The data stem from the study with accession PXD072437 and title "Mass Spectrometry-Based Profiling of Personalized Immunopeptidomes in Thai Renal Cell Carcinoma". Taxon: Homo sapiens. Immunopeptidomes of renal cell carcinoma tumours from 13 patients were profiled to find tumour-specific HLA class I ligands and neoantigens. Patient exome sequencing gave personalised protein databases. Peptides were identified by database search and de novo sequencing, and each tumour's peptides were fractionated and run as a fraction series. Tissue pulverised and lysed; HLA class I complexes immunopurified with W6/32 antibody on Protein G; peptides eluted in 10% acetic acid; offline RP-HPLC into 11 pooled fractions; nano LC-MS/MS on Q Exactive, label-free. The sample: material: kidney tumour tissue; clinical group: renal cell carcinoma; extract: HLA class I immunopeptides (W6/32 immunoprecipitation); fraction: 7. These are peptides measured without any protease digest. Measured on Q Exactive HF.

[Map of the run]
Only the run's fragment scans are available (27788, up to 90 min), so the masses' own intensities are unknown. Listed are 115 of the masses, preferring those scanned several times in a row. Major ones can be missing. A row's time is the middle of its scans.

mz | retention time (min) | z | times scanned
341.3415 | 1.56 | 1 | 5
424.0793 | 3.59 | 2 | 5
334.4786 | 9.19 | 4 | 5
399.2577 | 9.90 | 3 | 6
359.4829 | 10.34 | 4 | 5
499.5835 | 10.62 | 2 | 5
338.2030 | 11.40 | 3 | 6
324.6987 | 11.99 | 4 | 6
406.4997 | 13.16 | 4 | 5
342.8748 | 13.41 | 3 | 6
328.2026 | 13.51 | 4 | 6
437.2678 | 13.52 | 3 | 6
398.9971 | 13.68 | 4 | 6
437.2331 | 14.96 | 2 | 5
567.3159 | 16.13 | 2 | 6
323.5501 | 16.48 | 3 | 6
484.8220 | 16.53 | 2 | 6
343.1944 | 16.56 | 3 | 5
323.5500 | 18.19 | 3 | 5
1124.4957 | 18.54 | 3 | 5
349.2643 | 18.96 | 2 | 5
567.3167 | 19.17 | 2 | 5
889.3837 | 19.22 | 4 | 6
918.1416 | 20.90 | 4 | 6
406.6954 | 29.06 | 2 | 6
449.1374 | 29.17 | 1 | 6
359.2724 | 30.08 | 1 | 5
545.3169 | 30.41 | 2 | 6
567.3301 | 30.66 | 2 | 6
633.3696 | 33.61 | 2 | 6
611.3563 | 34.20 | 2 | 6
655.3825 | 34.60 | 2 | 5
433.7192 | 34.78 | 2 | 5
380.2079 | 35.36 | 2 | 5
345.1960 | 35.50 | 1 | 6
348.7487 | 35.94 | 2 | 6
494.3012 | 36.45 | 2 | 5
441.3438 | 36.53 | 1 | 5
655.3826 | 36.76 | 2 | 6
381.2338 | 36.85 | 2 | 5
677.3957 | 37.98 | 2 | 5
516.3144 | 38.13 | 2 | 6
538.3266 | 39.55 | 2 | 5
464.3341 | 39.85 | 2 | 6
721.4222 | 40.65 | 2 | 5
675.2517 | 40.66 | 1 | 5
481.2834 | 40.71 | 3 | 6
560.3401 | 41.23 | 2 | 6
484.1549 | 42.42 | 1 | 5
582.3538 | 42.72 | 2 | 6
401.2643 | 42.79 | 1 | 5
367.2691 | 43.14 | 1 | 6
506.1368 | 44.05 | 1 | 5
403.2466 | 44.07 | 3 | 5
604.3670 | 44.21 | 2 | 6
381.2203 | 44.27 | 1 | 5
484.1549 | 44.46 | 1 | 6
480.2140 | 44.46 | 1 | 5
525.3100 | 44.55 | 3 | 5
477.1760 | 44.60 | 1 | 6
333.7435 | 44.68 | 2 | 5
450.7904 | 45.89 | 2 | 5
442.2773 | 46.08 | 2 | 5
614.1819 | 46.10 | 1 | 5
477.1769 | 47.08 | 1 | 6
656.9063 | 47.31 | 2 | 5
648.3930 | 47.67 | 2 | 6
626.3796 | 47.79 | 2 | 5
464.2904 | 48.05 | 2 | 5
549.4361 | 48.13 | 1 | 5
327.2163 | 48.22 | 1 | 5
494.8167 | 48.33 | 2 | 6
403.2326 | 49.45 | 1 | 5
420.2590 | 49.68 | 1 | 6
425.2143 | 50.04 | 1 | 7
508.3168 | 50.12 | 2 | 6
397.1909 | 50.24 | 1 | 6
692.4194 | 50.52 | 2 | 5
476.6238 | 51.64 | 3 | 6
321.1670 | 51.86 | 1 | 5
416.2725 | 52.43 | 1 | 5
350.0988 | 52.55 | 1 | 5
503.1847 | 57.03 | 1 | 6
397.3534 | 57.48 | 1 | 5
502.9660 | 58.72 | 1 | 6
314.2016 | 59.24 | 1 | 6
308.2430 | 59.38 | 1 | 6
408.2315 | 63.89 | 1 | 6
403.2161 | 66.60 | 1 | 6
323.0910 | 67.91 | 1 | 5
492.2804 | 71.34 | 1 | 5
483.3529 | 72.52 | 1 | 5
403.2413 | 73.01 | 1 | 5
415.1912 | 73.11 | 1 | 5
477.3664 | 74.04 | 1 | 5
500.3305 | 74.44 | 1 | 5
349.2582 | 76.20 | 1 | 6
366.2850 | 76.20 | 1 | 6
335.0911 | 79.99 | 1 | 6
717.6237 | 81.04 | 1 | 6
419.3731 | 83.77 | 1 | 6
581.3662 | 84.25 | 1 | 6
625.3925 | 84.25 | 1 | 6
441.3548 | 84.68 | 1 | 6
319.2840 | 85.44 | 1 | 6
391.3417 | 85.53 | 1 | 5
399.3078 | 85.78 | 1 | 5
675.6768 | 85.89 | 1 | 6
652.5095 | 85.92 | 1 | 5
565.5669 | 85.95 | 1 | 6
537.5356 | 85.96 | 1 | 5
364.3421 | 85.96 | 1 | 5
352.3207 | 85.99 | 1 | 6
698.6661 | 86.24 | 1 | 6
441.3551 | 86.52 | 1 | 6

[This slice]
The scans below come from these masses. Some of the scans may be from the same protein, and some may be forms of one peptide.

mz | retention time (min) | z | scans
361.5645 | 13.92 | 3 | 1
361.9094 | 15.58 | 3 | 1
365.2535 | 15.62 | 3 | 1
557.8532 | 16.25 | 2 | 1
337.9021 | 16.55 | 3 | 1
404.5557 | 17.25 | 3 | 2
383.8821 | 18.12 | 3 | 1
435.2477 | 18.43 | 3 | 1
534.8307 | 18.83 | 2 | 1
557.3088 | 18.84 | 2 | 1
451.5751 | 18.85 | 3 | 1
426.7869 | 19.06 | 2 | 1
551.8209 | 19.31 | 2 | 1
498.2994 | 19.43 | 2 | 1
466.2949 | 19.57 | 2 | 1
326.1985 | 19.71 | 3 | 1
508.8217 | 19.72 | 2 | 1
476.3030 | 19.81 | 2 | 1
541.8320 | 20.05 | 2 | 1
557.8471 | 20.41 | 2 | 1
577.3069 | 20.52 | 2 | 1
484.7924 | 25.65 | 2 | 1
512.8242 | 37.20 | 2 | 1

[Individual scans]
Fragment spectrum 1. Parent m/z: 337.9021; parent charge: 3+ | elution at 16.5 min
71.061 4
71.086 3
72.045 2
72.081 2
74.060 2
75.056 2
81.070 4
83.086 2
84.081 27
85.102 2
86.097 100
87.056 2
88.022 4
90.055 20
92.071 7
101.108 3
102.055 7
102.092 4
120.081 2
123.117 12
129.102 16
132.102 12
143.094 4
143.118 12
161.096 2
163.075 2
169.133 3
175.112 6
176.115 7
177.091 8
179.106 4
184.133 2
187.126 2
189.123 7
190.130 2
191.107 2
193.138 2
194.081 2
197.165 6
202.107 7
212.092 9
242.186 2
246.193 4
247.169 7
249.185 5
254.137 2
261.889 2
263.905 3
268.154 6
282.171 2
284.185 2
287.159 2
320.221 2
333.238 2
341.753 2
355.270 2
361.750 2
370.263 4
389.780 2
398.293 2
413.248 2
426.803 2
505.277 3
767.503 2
Match: KLLKNLIGI
Assignment confidence: 85%
Not ruled out: other, 15%
Protein: GTPase IMAP family member 8 (GIMAP8, Q8ND71)
Peak labels: 132.102 [y1]; 189.123 [y2]; 242.186 [b2]; 355.270 [b3]; 169.133 [b3-H2O++]; 101.108 [a1]; 84.081 [imm(K-NH3)]; 86.097 [imm(L/I)]; 87.056 [imm(N)]

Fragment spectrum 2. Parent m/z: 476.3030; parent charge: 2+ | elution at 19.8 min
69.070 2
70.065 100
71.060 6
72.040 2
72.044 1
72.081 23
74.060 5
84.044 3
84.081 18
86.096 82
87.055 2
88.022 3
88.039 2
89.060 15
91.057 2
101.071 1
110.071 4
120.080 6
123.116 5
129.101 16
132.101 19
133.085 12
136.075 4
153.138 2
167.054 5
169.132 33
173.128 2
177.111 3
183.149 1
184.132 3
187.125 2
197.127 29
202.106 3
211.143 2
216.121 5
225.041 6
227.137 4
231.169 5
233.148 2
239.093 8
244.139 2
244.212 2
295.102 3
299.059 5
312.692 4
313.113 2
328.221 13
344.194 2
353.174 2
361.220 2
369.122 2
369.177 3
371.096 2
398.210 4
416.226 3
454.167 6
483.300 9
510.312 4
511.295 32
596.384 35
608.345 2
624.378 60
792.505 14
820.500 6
Match: RSPGILPVI
Assignment confidence: 98%
Protein: Krueppel-like factor 3 (KLF3, P57682)
Peak labels: 132.101 [y1]; 231.169 [y2]; 328.221 [y3]; 244.139 [b2]; 398.210 [b4]; 511.295 [b5]; 624.378 [b6]; 312.692 [b6++]; 361.220 [b7++]; 820.500 [b8]; 483.300 [a5]; 596.384 [a6]; 792.505 [a8]; 169.132 [int PV-CO]; 183.149 [int LP-CO]; 197.127 [int PV]; 211.143 [int LP]; 70.065 [imm(P)]; 72.081 [imm(V)]; 86.096 [imm(L/I)]

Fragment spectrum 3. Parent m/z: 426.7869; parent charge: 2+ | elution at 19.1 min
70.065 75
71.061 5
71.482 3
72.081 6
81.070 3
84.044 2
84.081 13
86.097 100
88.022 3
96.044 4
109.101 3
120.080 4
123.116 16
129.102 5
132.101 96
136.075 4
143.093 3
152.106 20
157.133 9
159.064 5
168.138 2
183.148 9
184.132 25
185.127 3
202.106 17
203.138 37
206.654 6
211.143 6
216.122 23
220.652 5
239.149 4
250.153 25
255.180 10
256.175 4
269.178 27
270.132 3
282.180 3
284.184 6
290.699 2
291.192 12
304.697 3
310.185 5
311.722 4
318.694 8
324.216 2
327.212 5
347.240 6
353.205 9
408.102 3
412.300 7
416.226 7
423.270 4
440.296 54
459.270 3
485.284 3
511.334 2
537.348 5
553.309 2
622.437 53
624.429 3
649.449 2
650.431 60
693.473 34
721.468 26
Match: VRALPLAL
Assignment confidence: 98%
Protein: Thymidine phosphorylase (TYMP, P19971)
Peak labels: 132.101 [y1]; 203.138 [y2]; 256.175 [b2]; 327.212 [b3]; 440.296 [b4]; 220.652 [b4++]; 537.348 [b5]; 269.178 [b5++]; 650.431 [b6]; 721.468 [b7]; 185.127 [y2-H2O]; 239.149 [b2-NH3]; 310.185 [b3-NH3]; 423.270 [b4-NH3]; 412.300 [a4]; 622.437 [a6]; 693.473 [a7]; 183.148 [int LP-CO]; 211.143 [int LP]; 282.180 [int ALP]; 70.065 [imm(P)]; 72.081 [imm(V)]; 86.097 [imm(L/I)]

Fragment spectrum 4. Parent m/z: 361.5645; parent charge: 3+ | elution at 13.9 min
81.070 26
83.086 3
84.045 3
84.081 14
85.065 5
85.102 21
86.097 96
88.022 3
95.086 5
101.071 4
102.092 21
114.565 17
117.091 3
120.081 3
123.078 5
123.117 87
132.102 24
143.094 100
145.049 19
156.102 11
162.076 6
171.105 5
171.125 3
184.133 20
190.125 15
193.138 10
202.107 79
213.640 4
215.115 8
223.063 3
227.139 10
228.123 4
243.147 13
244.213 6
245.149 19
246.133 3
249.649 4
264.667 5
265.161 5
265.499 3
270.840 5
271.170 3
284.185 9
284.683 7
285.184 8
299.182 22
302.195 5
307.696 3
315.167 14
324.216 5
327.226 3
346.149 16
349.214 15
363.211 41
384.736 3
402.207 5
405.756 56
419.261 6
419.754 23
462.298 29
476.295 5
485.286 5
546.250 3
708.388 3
Match: GRNLRQLLL
Assignment confidence: 95%
Protein: S1 RNA-binding domain-containing protein 1 (SRBD1, Q8N5C6)
Peak labels: 132.102 [y1]; 299.182 [b5++]; 363.211 [b6++]; 419.754 [b7++]; 476.295 [b8++]; 708.388 [b6-NH3]; 84.045 [imm(Q-NH3)]; 86.097 [imm(L/I)]; 101.071 [imm(Q)]

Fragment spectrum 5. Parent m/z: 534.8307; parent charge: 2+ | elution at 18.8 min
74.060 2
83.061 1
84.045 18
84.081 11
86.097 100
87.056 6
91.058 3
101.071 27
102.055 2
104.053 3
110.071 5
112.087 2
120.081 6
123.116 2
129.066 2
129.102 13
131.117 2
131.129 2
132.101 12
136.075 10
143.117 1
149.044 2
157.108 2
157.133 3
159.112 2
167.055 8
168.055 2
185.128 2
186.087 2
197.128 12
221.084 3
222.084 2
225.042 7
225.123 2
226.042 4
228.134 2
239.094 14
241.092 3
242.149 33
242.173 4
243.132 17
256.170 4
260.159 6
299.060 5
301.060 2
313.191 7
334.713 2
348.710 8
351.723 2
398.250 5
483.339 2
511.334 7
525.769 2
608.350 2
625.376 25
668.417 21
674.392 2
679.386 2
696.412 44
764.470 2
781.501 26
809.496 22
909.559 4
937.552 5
Match: RQLINALQI
Assignment confidence: 99%
Protein: Collagen alpha-3(VI) chain (COL6A3, P12111)
Peak labels: 132.101 [y1]; 260.159 [y2]; 398.250 [b3]; 511.334 [b4]; 256.170 [b4++]; 625.376 [b5]; 313.191 [b5++]; 696.412 [b6]; 348.710 [b6++]; 809.496 [b7]; 937.552 [b8]; 242.149 [y2-H2O]; 243.132 [y2-NH3]; 608.350 [b5-NH3]; 679.386 [b6-NH3]; 483.339 [a4]; 668.417 [a6]; 781.501 [a7]; 909.559 [a8]; 157.133 [int AL-CO]; 185.128 [int AL]; 186.087 [int NA]; 228.134 [int IN]; 84.045 [imm(Q-NH3)]; 86.097 [imm(L/I)]; 87.056 [imm(N)]; 101.071 [imm(Q)]; 112.087 [imm(R-NH3)]

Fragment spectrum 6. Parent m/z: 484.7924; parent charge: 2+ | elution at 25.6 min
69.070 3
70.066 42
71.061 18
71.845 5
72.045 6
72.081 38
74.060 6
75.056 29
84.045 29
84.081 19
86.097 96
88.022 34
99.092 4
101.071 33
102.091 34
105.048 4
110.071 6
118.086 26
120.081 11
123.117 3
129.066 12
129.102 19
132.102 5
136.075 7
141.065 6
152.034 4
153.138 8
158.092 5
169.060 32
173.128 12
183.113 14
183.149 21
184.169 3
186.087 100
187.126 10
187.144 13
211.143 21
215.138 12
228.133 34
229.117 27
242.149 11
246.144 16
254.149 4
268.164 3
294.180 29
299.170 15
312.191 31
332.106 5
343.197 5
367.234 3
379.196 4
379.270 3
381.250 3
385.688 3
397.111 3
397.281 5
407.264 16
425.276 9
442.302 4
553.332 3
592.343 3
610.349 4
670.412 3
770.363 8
Match: GQLPITIQV
Assignment confidence: 85%
Not ruled out: other, 15%
Protein: Plexin-D1 (PLXND1, Q9Y4D7)
Peak labels: 118.086 [y1]; 246.144 [y2]; 670.412 [y6]; 186.087 [b2]; 299.170 [b3]; 610.349 [b6]; 228.133 [y2-H2O]; 229.117 [y2-NH3]; 169.060 [b2-NH3]; 379.196 [b4-NH3]; 592.343 [b6-H2O]; 158.092 [a2]; 183.149 [int LP-CO]; 187.144 [int IT-CO]; 211.143 [int LP]; 215.138 [int IT]; 242.149 [int QL]; 294.180 [int PIT-H2O]; 312.191 [int PIT]; 343.197 [int TIQ]; 425.276 [int LPIT]; 553.332 [int PITIQ]; 70.066 [imm(P)]; 72.081 [imm(V)]; 74.060 [imm(T)]; 84.045 [imm(Q-NH3)]; 86.097 [imm(L/I)]; 101.071 [imm(Q)]

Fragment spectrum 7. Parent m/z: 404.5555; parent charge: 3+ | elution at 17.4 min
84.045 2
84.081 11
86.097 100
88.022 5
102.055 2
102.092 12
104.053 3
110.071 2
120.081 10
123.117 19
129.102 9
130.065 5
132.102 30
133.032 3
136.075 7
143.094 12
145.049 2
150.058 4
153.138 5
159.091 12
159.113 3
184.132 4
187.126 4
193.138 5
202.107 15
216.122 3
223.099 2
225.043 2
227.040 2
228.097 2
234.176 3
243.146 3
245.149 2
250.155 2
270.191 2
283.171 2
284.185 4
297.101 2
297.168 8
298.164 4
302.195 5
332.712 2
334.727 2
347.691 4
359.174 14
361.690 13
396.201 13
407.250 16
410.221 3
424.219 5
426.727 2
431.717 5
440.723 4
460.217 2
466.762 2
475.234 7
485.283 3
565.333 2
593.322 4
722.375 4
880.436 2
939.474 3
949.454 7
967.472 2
Match: RIHWESASLL
Assignment confidence: 99%
Protein: Complement C3 (C3, P01024)
Peak labels: 132.102 [y1]; 270.191 [b2]; 407.250 [b3]; 593.322 [b4]; 297.168 [b4++]; 722.375 [b5]; 361.690 [b5++]; 880.436 [b7]; 440.723 [b7++]; 967.472 [b8]; 396.201 [b6-H2O++]; 431.717 [b7-H2O++]; 949.454 [b8-H2O]; 475.234 [b8-H2O++]; 565.333 [a4]; 939.474 [a8]; 84.045 [imm(E-H2O)]; 86.097 [imm(L/I)]; 102.055 [imm(E)]; 110.071 [imm(H)]; 159.091 [imm(W)]

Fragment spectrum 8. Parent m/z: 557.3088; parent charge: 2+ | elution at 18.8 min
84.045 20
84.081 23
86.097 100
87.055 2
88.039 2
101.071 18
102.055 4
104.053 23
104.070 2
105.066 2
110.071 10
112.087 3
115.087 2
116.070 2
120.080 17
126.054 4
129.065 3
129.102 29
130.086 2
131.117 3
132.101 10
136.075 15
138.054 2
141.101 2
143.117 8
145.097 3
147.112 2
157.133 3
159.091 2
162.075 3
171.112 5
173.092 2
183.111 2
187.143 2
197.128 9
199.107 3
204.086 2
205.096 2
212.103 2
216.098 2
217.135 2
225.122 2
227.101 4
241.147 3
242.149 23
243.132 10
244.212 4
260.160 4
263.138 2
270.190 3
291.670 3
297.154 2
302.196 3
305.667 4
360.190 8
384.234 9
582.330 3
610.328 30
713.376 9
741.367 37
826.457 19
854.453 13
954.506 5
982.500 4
Match: RLNPEMLQI
Assignment confidence: 99%
Protein: Transformation/transcription domain-associated protein (TRRAP, Q9Y4A5)
Peak labels: 132.101 [y1]; 260.160 [y2]; 270.190 [b2]; 384.234 [b3]; 241.147 [b4++]; 610.328 [b5]; 305.667 [b5++]; 741.367 [b6]; 854.453 [b7]; 242.149 [y2-H2O]; 243.132 [y2-NH3]; 297.154 [b5-NH3++]; 582.330 [a5]; 713.376 [a6]; 826.457 [a7]; 199.107 [int PE-CO]; 212.103 [int NP]; 227.101 [int PE]; 84.045 [imm(E-H2O)]; 86.097 [imm(L/I)]; 87.055 [imm(N)]; 101.071 [imm(Q)]; 102.055 [imm(E)]; 104.053 [imm(M)]; 112.087 [imm(R-NH3)]

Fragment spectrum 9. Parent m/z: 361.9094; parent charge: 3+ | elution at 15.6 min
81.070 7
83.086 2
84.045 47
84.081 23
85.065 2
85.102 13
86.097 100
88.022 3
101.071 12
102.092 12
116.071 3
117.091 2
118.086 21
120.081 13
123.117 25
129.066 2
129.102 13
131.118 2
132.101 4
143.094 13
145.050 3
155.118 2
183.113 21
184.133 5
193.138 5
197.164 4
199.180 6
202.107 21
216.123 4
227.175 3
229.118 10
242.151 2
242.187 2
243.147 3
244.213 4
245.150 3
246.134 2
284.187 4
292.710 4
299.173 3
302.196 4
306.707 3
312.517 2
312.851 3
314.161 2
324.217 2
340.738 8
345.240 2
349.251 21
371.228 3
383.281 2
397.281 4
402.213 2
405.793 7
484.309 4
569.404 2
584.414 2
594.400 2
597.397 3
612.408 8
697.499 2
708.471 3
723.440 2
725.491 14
Match: KLKEILLQV
Assignment confidence: 90%
Protein: Myosin-11 (MYH11, P35749)
Peak labels: 118.086 [y1]; 242.187 [b2]; 612.408 [b5]; 306.707 [b5++]; 725.491 [b6]; 229.118 [y2-NH3]; 594.400 [b5-H2O]; 708.471 [b6-NH3]; 584.414 [a5]; 697.499 [a6]; 371.228 [int LKE]; 484.309 [int LKEI]; 84.045 [imm(E-H2O)]; 84.081 [imm(K-NH3)]; 86.097 [imm(L/I)]; 101.071 [imm(Q)]

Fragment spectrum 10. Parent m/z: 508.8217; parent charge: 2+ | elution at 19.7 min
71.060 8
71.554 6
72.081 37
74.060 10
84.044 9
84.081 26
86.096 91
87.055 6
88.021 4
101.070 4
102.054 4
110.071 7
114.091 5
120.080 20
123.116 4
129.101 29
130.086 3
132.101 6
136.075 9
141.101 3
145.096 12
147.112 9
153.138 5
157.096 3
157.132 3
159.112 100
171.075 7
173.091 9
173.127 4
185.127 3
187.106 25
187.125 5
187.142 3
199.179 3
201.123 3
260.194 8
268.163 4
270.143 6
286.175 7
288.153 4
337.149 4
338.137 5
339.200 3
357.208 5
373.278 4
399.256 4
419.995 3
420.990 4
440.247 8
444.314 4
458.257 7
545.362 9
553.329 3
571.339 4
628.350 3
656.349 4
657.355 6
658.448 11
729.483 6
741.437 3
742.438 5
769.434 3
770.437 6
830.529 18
Match: SVTALTAILK
Assignment confidence: 99%
Protein: ATP-binding cassette sub-family A member 2 (ABCA2, Q9BZC7)
Peak labels: 147.112 [y1]; 260.194 [y2]; 373.278 [y3]; 444.314 [y4]; 545.362 [y5]; 658.448 [y6]; 729.483 [y7]; 830.529 [y8]; 187.106 [b2]; 288.153 [b3]; 129.101 [y1-H2O]; 130.086 [y1-NH3]; 270.143 [b3-H2O]; 159.112 [a2]; 145.096 [int TA-CO]; 157.132 [int AL-CO]; 173.091 [int TA]; 173.127 [int VT-CO]; 185.127 [int AL]; 201.123 [int VT]; 268.163 [int TAL-H2O]; 286.175 [int TAL]; 399.256 [int LTAI]; 72.081 [imm(V)]; 74.060 [imm(T)]; 84.081 [imm(K-NH3)]; 86.096 [imm(L/I)]

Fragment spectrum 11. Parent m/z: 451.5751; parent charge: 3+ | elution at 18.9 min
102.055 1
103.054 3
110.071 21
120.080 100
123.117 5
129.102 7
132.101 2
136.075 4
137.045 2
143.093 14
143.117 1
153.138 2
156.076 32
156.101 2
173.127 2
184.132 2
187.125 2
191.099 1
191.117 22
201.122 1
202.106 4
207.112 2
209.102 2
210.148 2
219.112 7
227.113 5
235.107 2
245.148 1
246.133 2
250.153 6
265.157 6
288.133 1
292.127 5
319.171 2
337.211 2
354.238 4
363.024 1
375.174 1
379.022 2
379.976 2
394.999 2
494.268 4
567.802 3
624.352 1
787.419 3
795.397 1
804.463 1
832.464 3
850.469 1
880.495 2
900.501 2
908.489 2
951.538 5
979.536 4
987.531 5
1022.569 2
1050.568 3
Match: FAFSLYRQLAH
Assignment confidence: 99%
Protein: Alpha-1-antitrypsin (SERPINA1, P01009)
Peak labels: 156.076 [y1]; 227.113 [y2]; 624.352 [y5]; 787.419 [y6]; 900.501 [y7]; 987.531 [y8]; 494.268 [y8++]; 567.802 [y9++]; 219.112 [b2]; 209.102 [y2-H2O]; 191.117 [a2]; 173.127 [int SL-CO]; 201.122 [int SL]; 207.112 [int FS-CO]; 235.107 [int FS]; 110.071 [imm(H)]; 120.080 [imm(F)]; 136.075 [imm(Y)]

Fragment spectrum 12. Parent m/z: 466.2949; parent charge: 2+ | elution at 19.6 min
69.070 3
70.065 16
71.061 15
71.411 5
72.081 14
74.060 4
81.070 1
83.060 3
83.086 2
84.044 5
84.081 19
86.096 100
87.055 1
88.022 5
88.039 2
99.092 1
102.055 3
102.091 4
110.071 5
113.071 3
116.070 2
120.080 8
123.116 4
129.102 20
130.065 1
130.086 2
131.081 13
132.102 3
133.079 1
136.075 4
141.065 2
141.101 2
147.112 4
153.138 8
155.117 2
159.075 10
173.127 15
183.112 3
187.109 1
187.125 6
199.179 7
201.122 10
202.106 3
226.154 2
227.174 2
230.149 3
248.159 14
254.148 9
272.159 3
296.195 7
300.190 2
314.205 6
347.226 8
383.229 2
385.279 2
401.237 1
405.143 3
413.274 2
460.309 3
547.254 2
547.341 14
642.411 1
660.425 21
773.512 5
Match: ASILSLVTK
Assignment confidence: 99%
Protein: Interleukin enhancer-binding factor 2 (ILF2, Q12905)
Peak labels: 147.112 [y1]; 248.159 [y2]; 347.226 [y3]; 460.309 [y4]; 547.341 [y5]; 660.425 [y6]; 773.512 [y7]; 159.075 [b2]; 272.159 [b3]; 129.102 [y1-H2O]; 130.086 [y1-NH3]; 230.149 [y2-H2O]; 642.411 [y6-H2O]; 141.065 [b2-H2O]; 254.148 [b3-H2O]; 131.081 [a2]; 173.127 [int SI-CO]; 183.112 [int SI-H2O]; 199.179 [int IL-CO]; 201.122 [int SI]; 227.174 [int IL]; 296.195 [int SIL-H2O]; 300.190 [int SLV]; 314.205 [int SIL]; 401.237 [int SILS]; 413.274 [int LSLV]; 72.081 [imm(V)]; 74.060 [imm(T)]; 84.081 [imm(K-NH3)]; 86.096 [imm(L/I)]

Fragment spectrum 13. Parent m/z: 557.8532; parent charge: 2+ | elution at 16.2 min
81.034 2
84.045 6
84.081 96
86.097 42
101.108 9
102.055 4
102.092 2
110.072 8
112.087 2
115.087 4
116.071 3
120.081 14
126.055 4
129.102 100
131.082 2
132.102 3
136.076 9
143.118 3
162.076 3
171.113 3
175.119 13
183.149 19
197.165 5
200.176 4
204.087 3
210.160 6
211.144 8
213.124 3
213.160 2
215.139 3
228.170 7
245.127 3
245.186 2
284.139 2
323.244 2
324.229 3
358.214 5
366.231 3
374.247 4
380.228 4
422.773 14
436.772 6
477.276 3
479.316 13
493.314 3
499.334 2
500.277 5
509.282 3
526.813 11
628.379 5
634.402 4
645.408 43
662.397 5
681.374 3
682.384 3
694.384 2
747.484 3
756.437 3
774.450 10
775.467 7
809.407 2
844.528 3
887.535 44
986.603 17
Match: KVLEPFLLR
Assignment confidence: 99%
Protein: Chromodomain-helicase-DNA-binding protein 2 (CHD2, O14647)
Peak labels: 175.119 [y1]; 645.408 [y5]; 774.450 [y6]; 887.535 [y7]; 986.603 [y8]; 228.170 [b2]; 628.379 [y5-NH3]; 756.437 [y6-H2O]; 210.160 [b2-H2O]; 211.144 [b2-NH3]; 323.244 [b3-H2O]; 324.229 [b3-NH3]; 101.108 [a1]; 200.176 [a2]; 358.214 [int PFL]; 84.045 [imm(E-H2O)]; 84.081 [imm(K-NH3)]; 86.097 [imm(L/I)]; 102.055 [imm(E)]; 112.087 [imm(R-NH3)]; 120.081 [imm(F)]

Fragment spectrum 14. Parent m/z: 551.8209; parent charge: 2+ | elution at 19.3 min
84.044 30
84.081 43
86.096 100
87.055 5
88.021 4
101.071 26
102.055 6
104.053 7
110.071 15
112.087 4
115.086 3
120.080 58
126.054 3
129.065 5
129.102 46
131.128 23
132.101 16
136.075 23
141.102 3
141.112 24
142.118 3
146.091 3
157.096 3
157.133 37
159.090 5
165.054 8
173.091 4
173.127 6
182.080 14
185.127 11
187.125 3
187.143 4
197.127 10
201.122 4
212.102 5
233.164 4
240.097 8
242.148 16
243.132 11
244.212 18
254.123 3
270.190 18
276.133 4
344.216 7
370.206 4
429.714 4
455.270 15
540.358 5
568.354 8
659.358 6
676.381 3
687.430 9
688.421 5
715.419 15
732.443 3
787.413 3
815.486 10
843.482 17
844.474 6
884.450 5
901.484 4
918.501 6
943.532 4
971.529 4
Match: ALNRLFQQI
Assignment confidence: 99%
Protein: Protein SGT1 homolog (SUGT1, Q9Y2Z0)
Peak labels: 132.101 [y1]; 918.501 [y7]; 185.127 [b2]; 455.270 [b4]; 568.354 [b5]; 715.419 [b6]; 843.482 [b7]; 971.529 [b8]; 242.148 [y2-H2O]; 243.132 [y2-NH3]; 370.206 [y3-H2O]; 901.484 [y7-NH3]; 157.133 [a2]; 540.358 [a5]; 687.430 [a6]; 815.486 [a7]; 84.044 [imm(Q-NH3)]; 86.096 [imm(L/I)]; 87.055 [imm(N)]; 101.071 [imm(Q)]; 112.087 [imm(R-NH3)]; 120.080 [imm(F)]

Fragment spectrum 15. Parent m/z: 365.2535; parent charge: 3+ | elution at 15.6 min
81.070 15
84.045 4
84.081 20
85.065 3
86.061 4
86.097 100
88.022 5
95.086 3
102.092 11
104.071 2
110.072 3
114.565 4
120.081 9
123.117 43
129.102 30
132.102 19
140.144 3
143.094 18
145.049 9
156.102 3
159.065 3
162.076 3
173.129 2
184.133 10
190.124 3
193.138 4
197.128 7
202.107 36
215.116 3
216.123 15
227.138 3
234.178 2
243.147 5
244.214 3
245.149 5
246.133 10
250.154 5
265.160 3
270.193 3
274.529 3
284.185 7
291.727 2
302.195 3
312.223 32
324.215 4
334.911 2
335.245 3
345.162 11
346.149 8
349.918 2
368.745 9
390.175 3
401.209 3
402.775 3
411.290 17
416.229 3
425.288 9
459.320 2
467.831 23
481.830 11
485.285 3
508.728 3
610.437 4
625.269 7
Match: (-17.03)-QIKKVRLLI
Assignment confidence: 40%
Not ruled out: other, 60%
Protein: Serine--tRNA ligase, cytoplasmic (SARS1, P49591), if the peptide is right
Peak labels: 132.102 [y1]; 368.745 [b6++]; 425.288 [b7++]; 481.830 [b8++]; 84.045 [a1]; 197.128 [a2]; 84.081 [imm(K-NH3)]; 86.097 [imm(L/I)]

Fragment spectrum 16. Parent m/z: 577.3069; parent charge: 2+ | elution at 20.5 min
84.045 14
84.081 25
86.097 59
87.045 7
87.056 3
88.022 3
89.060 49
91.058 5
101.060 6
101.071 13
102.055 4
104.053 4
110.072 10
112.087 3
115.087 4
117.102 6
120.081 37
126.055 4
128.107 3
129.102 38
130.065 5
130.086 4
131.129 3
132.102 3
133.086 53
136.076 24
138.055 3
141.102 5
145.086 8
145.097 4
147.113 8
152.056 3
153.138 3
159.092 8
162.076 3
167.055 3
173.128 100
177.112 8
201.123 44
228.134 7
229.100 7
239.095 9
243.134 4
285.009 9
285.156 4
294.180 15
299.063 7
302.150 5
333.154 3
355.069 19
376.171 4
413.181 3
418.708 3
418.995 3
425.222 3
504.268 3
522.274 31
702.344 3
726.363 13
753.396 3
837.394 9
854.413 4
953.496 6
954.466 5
Match: TVVQGFPMFK
Assignment confidence: 99%
Protein: C-X-C motif chemokine 11 (CXCL11, O14625)
Peak labels: 147.113 [y1]; 294.180 [y2]; 425.222 [y3]; 522.274 [y4]; 726.363 [y6]; 854.413 [y7]; 953.496 [y8]; 201.123 [b2]; 129.102 [y1-H2O]; 130.086 [y1-NH3]; 837.394 [y7-NH3]; 173.128 [a2]; 285.156 [int VQG]; 302.150 [int GFP]; 333.154 [int QGF]; 376.171 [int FPM]; 84.045 [imm(Q-NH3)]; 84.081 [imm(K-NH3)]; 101.071 [imm(Q)]; 104.053 [imm(M)]; 120.081 [imm(F)]

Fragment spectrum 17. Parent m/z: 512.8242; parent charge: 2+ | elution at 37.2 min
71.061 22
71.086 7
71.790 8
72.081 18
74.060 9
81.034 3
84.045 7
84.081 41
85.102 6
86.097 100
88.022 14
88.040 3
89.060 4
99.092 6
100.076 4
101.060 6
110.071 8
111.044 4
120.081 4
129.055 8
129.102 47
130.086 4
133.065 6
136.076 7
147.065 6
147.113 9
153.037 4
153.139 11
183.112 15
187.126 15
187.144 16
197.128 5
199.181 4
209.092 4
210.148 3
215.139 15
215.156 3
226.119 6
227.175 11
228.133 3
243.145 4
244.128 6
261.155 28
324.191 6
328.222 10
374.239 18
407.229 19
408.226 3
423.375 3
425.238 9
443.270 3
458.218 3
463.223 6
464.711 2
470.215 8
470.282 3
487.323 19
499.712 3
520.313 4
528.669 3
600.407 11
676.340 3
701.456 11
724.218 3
Match: (-17.03)-QVLTLLLNK
Assignment confidence: 99%
Protein: Ras association domain-containing protein 4 (RASSF4, Q9H2L5)
Peak labels: 147.113 [y1]; 261.155 [y2]; 374.239 [y3]; 487.323 [y4]; 600.407 [y5]; 701.456 [y6]; 324.191 [b3]; 425.238 [b4]; 129.102 [y1-H2O]; 130.086 [y1-NH3]; 243.145 [y2-H2O]; 244.128 [y2-NH3]; 407.229 [b4-H2O]; 520.313 [b5-H2O]; 84.045 [a1]; 183.112 [a2]; 187.144 [int LT-CO]; 197.128 [int LT-H2O]; 199.181 [int LL-CO]; 215.139 [int LT]; 227.175 [int LL]; 228.133 [int LN]; 328.222 [int LTL]; 72.081 [imm(V)]; 74.060 [imm(T)]; 84.081 [imm(K-NH3)]; 86.097 [imm(L/I)]

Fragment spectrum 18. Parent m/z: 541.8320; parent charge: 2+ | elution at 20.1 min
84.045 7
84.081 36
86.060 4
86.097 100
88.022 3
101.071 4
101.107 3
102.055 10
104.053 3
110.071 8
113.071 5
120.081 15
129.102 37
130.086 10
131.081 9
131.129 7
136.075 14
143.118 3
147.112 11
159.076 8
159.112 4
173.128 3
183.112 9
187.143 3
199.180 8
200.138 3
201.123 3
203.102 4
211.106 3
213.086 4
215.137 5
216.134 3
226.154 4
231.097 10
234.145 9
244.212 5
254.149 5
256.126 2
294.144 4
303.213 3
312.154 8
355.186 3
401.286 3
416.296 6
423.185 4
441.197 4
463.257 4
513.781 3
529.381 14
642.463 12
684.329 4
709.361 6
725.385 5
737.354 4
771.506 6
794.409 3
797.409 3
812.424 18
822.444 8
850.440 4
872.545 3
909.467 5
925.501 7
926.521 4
Match: (-17.03)-QVTELLLRK
Assignment confidence: 99%
Protein: Poly [ADP-ribose] polymerase tankyrase-1 (TNKS, O95271)
Peak labels: 147.112 [y1]; 303.213 [y2]; 416.296 [y3]; 529.381 [y4]; 642.463 [y5]; 771.506 [y6]; 872.545 [y7]; 211.106 [b2]; 312.154 [b3]; 441.197 [b4]; 129.102 [y1-H2O]; 130.086 [y1-NH3]; 294.144 [b3-H2O]; 423.185 [b4-H2O]; 84.045 [a1]; 183.112 [a2]; 84.081 [imm(K-NH3)]; 86.097 [imm(L/I)]; 101.071 [imm(Q)]; 101.107 [imm(K)]; 102.055 [imm(E)]

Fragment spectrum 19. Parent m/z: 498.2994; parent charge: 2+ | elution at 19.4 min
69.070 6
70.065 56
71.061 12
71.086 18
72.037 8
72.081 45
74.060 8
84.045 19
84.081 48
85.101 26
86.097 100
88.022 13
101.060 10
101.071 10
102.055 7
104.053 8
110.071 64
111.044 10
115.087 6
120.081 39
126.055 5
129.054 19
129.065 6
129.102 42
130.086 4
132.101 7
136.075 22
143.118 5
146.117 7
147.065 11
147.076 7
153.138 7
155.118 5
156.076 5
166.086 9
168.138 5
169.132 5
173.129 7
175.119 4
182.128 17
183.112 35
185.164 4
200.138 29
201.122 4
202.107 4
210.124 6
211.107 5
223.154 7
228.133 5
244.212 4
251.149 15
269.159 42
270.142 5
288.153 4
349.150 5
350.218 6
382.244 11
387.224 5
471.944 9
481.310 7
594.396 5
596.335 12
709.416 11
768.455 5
Match: QVSSLVLHI
Assignment confidence: 99%
Protein: Ras GTPase-activating protein 1 (RASA1, P20936)
Peak labels: 132.101 [y1]; 269.159 [y2]; 382.244 [y3]; 481.310 [y4]; 594.396 [y5]; 768.455 [y7]; 228.133 [b2]; 251.149 [y2-H2O]; 210.124 [b2-H2O]; 211.107 [b2-NH3]; 596.335 [b6-H2O]; 709.416 [b7-H2O]; 101.071 [a1]; 200.138 [a2]; 270.142 [int SSL-H2O]; 288.153 [int SSL]; 350.218 [int VLH]; 387.224 [int VSSL]; 72.081 [imm(V)]; 84.045 [imm(Q-NH3)]; 86.097 [imm(L/I)]; 110.071 [imm(H)]

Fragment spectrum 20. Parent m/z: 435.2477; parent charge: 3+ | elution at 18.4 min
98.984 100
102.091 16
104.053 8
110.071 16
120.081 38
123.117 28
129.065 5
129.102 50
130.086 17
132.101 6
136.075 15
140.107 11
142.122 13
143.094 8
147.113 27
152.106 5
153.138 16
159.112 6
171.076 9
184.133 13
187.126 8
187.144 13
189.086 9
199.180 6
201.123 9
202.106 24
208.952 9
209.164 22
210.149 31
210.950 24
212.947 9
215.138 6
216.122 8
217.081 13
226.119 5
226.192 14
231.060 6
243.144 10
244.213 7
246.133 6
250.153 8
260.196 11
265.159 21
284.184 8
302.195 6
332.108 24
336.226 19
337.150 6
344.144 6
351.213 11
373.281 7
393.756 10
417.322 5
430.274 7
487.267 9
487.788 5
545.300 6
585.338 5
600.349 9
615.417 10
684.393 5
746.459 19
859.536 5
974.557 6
Match: LTDDLMNKLLK
Assignment confidence: 99%
Protein: FAST kinase domain-containing protein 5, mitochondrial (FASTKD5, Q7L8L6)
Peak labels: 147.113 [y1]; 260.196 [y2]; 373.281 [y3]; 187.144 [y3++]; 615.417 [y5]; 746.459 [y6]; 859.536 [y7]; 430.274 [y7++]; 487.788 [y8++]; 545.300 [y9++]; 215.138 [b2]; 129.102 [y1-H2O]; 130.086 [y1-NH3]; 104.053 [imm(M)]

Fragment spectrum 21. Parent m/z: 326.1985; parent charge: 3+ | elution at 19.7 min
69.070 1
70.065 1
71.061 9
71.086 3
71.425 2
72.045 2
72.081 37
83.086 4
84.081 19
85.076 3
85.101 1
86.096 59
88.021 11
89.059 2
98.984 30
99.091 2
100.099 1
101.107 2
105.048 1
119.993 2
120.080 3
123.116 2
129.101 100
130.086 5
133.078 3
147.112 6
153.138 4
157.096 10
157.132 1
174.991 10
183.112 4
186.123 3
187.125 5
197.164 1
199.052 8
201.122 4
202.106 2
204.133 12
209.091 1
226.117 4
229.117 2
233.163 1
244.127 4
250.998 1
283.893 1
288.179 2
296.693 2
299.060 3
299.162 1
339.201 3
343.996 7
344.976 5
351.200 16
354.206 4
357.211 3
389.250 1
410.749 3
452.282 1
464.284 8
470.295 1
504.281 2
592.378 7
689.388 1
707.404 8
Match: GVLDKLFGK
Assignment confidence: 99%
Protein: Anoctamin-8 (ANO8, Q9HCE9)
Peak labels: 147.112 [y1]; 204.133 [y2]; 351.200 [y3]; 464.284 [y4]; 592.378 [y5]; 296.693 [y5++]; 707.404 [y6]; 354.206 [y6++]; 410.749 [y7++]; 157.096 [b2]; 130.086 [y1-NH3]; 186.123 [y2-H2O]; 288.179 [y5-NH3++]; 689.388 [y6-H2O]; 129.101 [a2]; 201.122 [int LD-CO]; 229.117 [int LD]; 244.127 [int DK]; 357.211 [int LDK]; 389.250 [int KLF]; 470.295 [int LDKL]; 504.281 [int DKLF]; 72.081 [imm(V)]; 84.081 [imm(K-NH3)]; 86.096 [imm(L/I)]; 101.107 [imm(K)]; 120.080 [imm(F)]

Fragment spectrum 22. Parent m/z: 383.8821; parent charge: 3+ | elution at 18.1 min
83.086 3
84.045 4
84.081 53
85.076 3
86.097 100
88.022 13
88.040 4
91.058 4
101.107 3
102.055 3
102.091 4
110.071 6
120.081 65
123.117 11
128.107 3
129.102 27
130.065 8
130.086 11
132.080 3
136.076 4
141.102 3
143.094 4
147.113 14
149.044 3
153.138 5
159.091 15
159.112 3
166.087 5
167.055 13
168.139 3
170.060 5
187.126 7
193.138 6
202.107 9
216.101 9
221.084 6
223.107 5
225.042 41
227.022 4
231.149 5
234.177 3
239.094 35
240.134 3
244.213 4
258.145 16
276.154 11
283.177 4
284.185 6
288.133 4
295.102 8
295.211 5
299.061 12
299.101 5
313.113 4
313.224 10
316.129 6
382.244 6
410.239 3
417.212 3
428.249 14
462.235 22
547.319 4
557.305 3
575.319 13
Match: KALDFLWEK
Assignment confidence: 99%
Protein: ER degradation-enhancing alpha-mannosidase-like protein 3 (EDEM3, Q9BZQ6)
Peak labels: 147.113 [y1]; 276.154 [y2]; 462.235 [y3]; 313.224 [b3]; 428.249 [b4]; 575.319 [b5]; 129.102 [y1-H2O]; 130.086 [y1-NH3]; 258.145 [y2-H2O]; 223.107 [y3-NH3++]; 295.211 [b3-H2O]; 410.239 [b4-H2O]; 557.305 [b5-H2O]; 101.107 [a1]; 547.319 [a5]; 288.133 [int WE-CO]; 316.129 [int WE]; 84.045 [imm(E-H2O)]; 84.081 [imm(K-NH3)]; 86.097 [imm(L/I)]; 88.040 [imm(D)]; 102.055 [imm(E)]; 120.081 [imm(F)]; 159.091 [imm(W)]

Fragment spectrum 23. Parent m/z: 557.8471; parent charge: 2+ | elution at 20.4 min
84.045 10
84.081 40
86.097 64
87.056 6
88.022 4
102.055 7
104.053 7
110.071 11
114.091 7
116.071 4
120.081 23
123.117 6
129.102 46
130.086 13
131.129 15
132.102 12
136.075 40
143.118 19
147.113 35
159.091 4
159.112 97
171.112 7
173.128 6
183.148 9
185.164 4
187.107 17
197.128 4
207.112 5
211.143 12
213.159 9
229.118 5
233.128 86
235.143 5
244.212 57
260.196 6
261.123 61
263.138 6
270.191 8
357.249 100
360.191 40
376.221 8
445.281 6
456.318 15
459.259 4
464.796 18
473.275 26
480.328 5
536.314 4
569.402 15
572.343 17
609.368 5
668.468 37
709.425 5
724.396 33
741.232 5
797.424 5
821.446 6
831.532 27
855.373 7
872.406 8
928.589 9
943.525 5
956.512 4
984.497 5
Match: SVPYVIVPLK
Assignment confidence: 99%
Protein: Complement C3 (C3, P01024)
Peak labels: 147.113 [y1]; 260.196 [y2]; 357.249 [y3]; 456.318 [y4]; 569.402 [y5]; 668.468 [y6]; 831.532 [y7]; 928.589 [y8]; 464.796 [y8++]; 187.107 [b2]; 129.102 [y1-H2O]; 130.086 [y1-NH3]; 159.112 [a2]; 183.148 [int PL-CO]; 185.164 [int VI-CO]; 197.128 [int VP]; 211.143 [int PL]; 213.159 [int VI]; 233.128 [int PY-CO]; 235.143 [int YV-CO]; 261.123 [int PY]; 263.138 [int YV]; 360.191 [int VPY]; 376.221 [int YVI]; 459.259 [int VPYV]; 473.275 [int PYVI]; 572.343 [int PYVIV]; 84.081 [imm(K-NH3)]; 86.097 [imm(L/I)]; 136.075 [imm(Y)]

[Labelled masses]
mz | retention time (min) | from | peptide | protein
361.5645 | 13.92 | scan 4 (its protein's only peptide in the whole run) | GRNLRQLLL | SRBD1 (rests on one peptide)
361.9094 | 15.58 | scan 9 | KLKEILLQV | MYH11
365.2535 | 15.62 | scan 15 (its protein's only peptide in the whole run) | (-17.03)-QIKKVRLLI (only a guess) | SARS1, if the peptide is right (rests on one peptide)
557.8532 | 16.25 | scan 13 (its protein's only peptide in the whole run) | KVLEPFLLR | CHD2 (rests on one peptide)
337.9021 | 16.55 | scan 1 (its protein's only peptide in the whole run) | KLLKNLIGI | GIMAP8 (rests on one peptide)
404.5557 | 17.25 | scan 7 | RIHWESASLL | C3
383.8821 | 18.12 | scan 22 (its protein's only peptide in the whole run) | KALDFLWEK | EDEM3 (rests on one peptide)
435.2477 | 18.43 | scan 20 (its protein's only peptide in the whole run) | LTDDLMNKLLK | FASTKD5 (rests on one peptide)
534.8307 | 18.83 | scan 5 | RQLINALQI | COL6A3
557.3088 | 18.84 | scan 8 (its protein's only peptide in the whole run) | RLNPEMLQI | TRRAP (rests on one peptide)
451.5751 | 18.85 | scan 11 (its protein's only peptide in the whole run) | FAFSLYRQLAH | SERPINA1 (rests on one peptide)
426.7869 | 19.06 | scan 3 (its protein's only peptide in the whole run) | VRALPLAL | TYMP (rests on one peptide)
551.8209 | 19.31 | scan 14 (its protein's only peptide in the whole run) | ALNRLFQQI | SUGT1 (rests on one peptide)
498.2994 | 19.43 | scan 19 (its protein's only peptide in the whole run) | QVSSLVLHI | RASA1 (rests on one peptide)
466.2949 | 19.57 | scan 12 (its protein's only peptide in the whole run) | ASILSLVTK | ILF2 (rests on one peptide)
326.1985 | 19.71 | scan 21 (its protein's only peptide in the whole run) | GVLDKLFGK | ANO8 (rests on one peptide)
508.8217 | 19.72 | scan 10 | SVTALTAILK | ABCA2
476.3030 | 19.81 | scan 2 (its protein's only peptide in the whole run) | RSPGILPVI | KLF3 (rests on one peptide)
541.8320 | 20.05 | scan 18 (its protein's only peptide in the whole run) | (-17.03)-QVTELLLRK | TNKS (rests on one peptide)
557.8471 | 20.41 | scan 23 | SVPYVIVPLK | C3
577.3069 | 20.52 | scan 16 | TVVQGFPMFK | CXCL11
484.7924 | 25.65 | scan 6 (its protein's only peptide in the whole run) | GQLPITIQV | PLXND1 (rests on one peptide)
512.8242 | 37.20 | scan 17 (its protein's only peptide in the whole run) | (-17.03)-QVLTLLLNK | RASSF4 (rests on one peptide)

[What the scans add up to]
- Scans 7 and 23: 2 peptides of Complement C3 (C3, P01024). These scans cover residues 895-904 and 1310-1319 of its 1663 residues.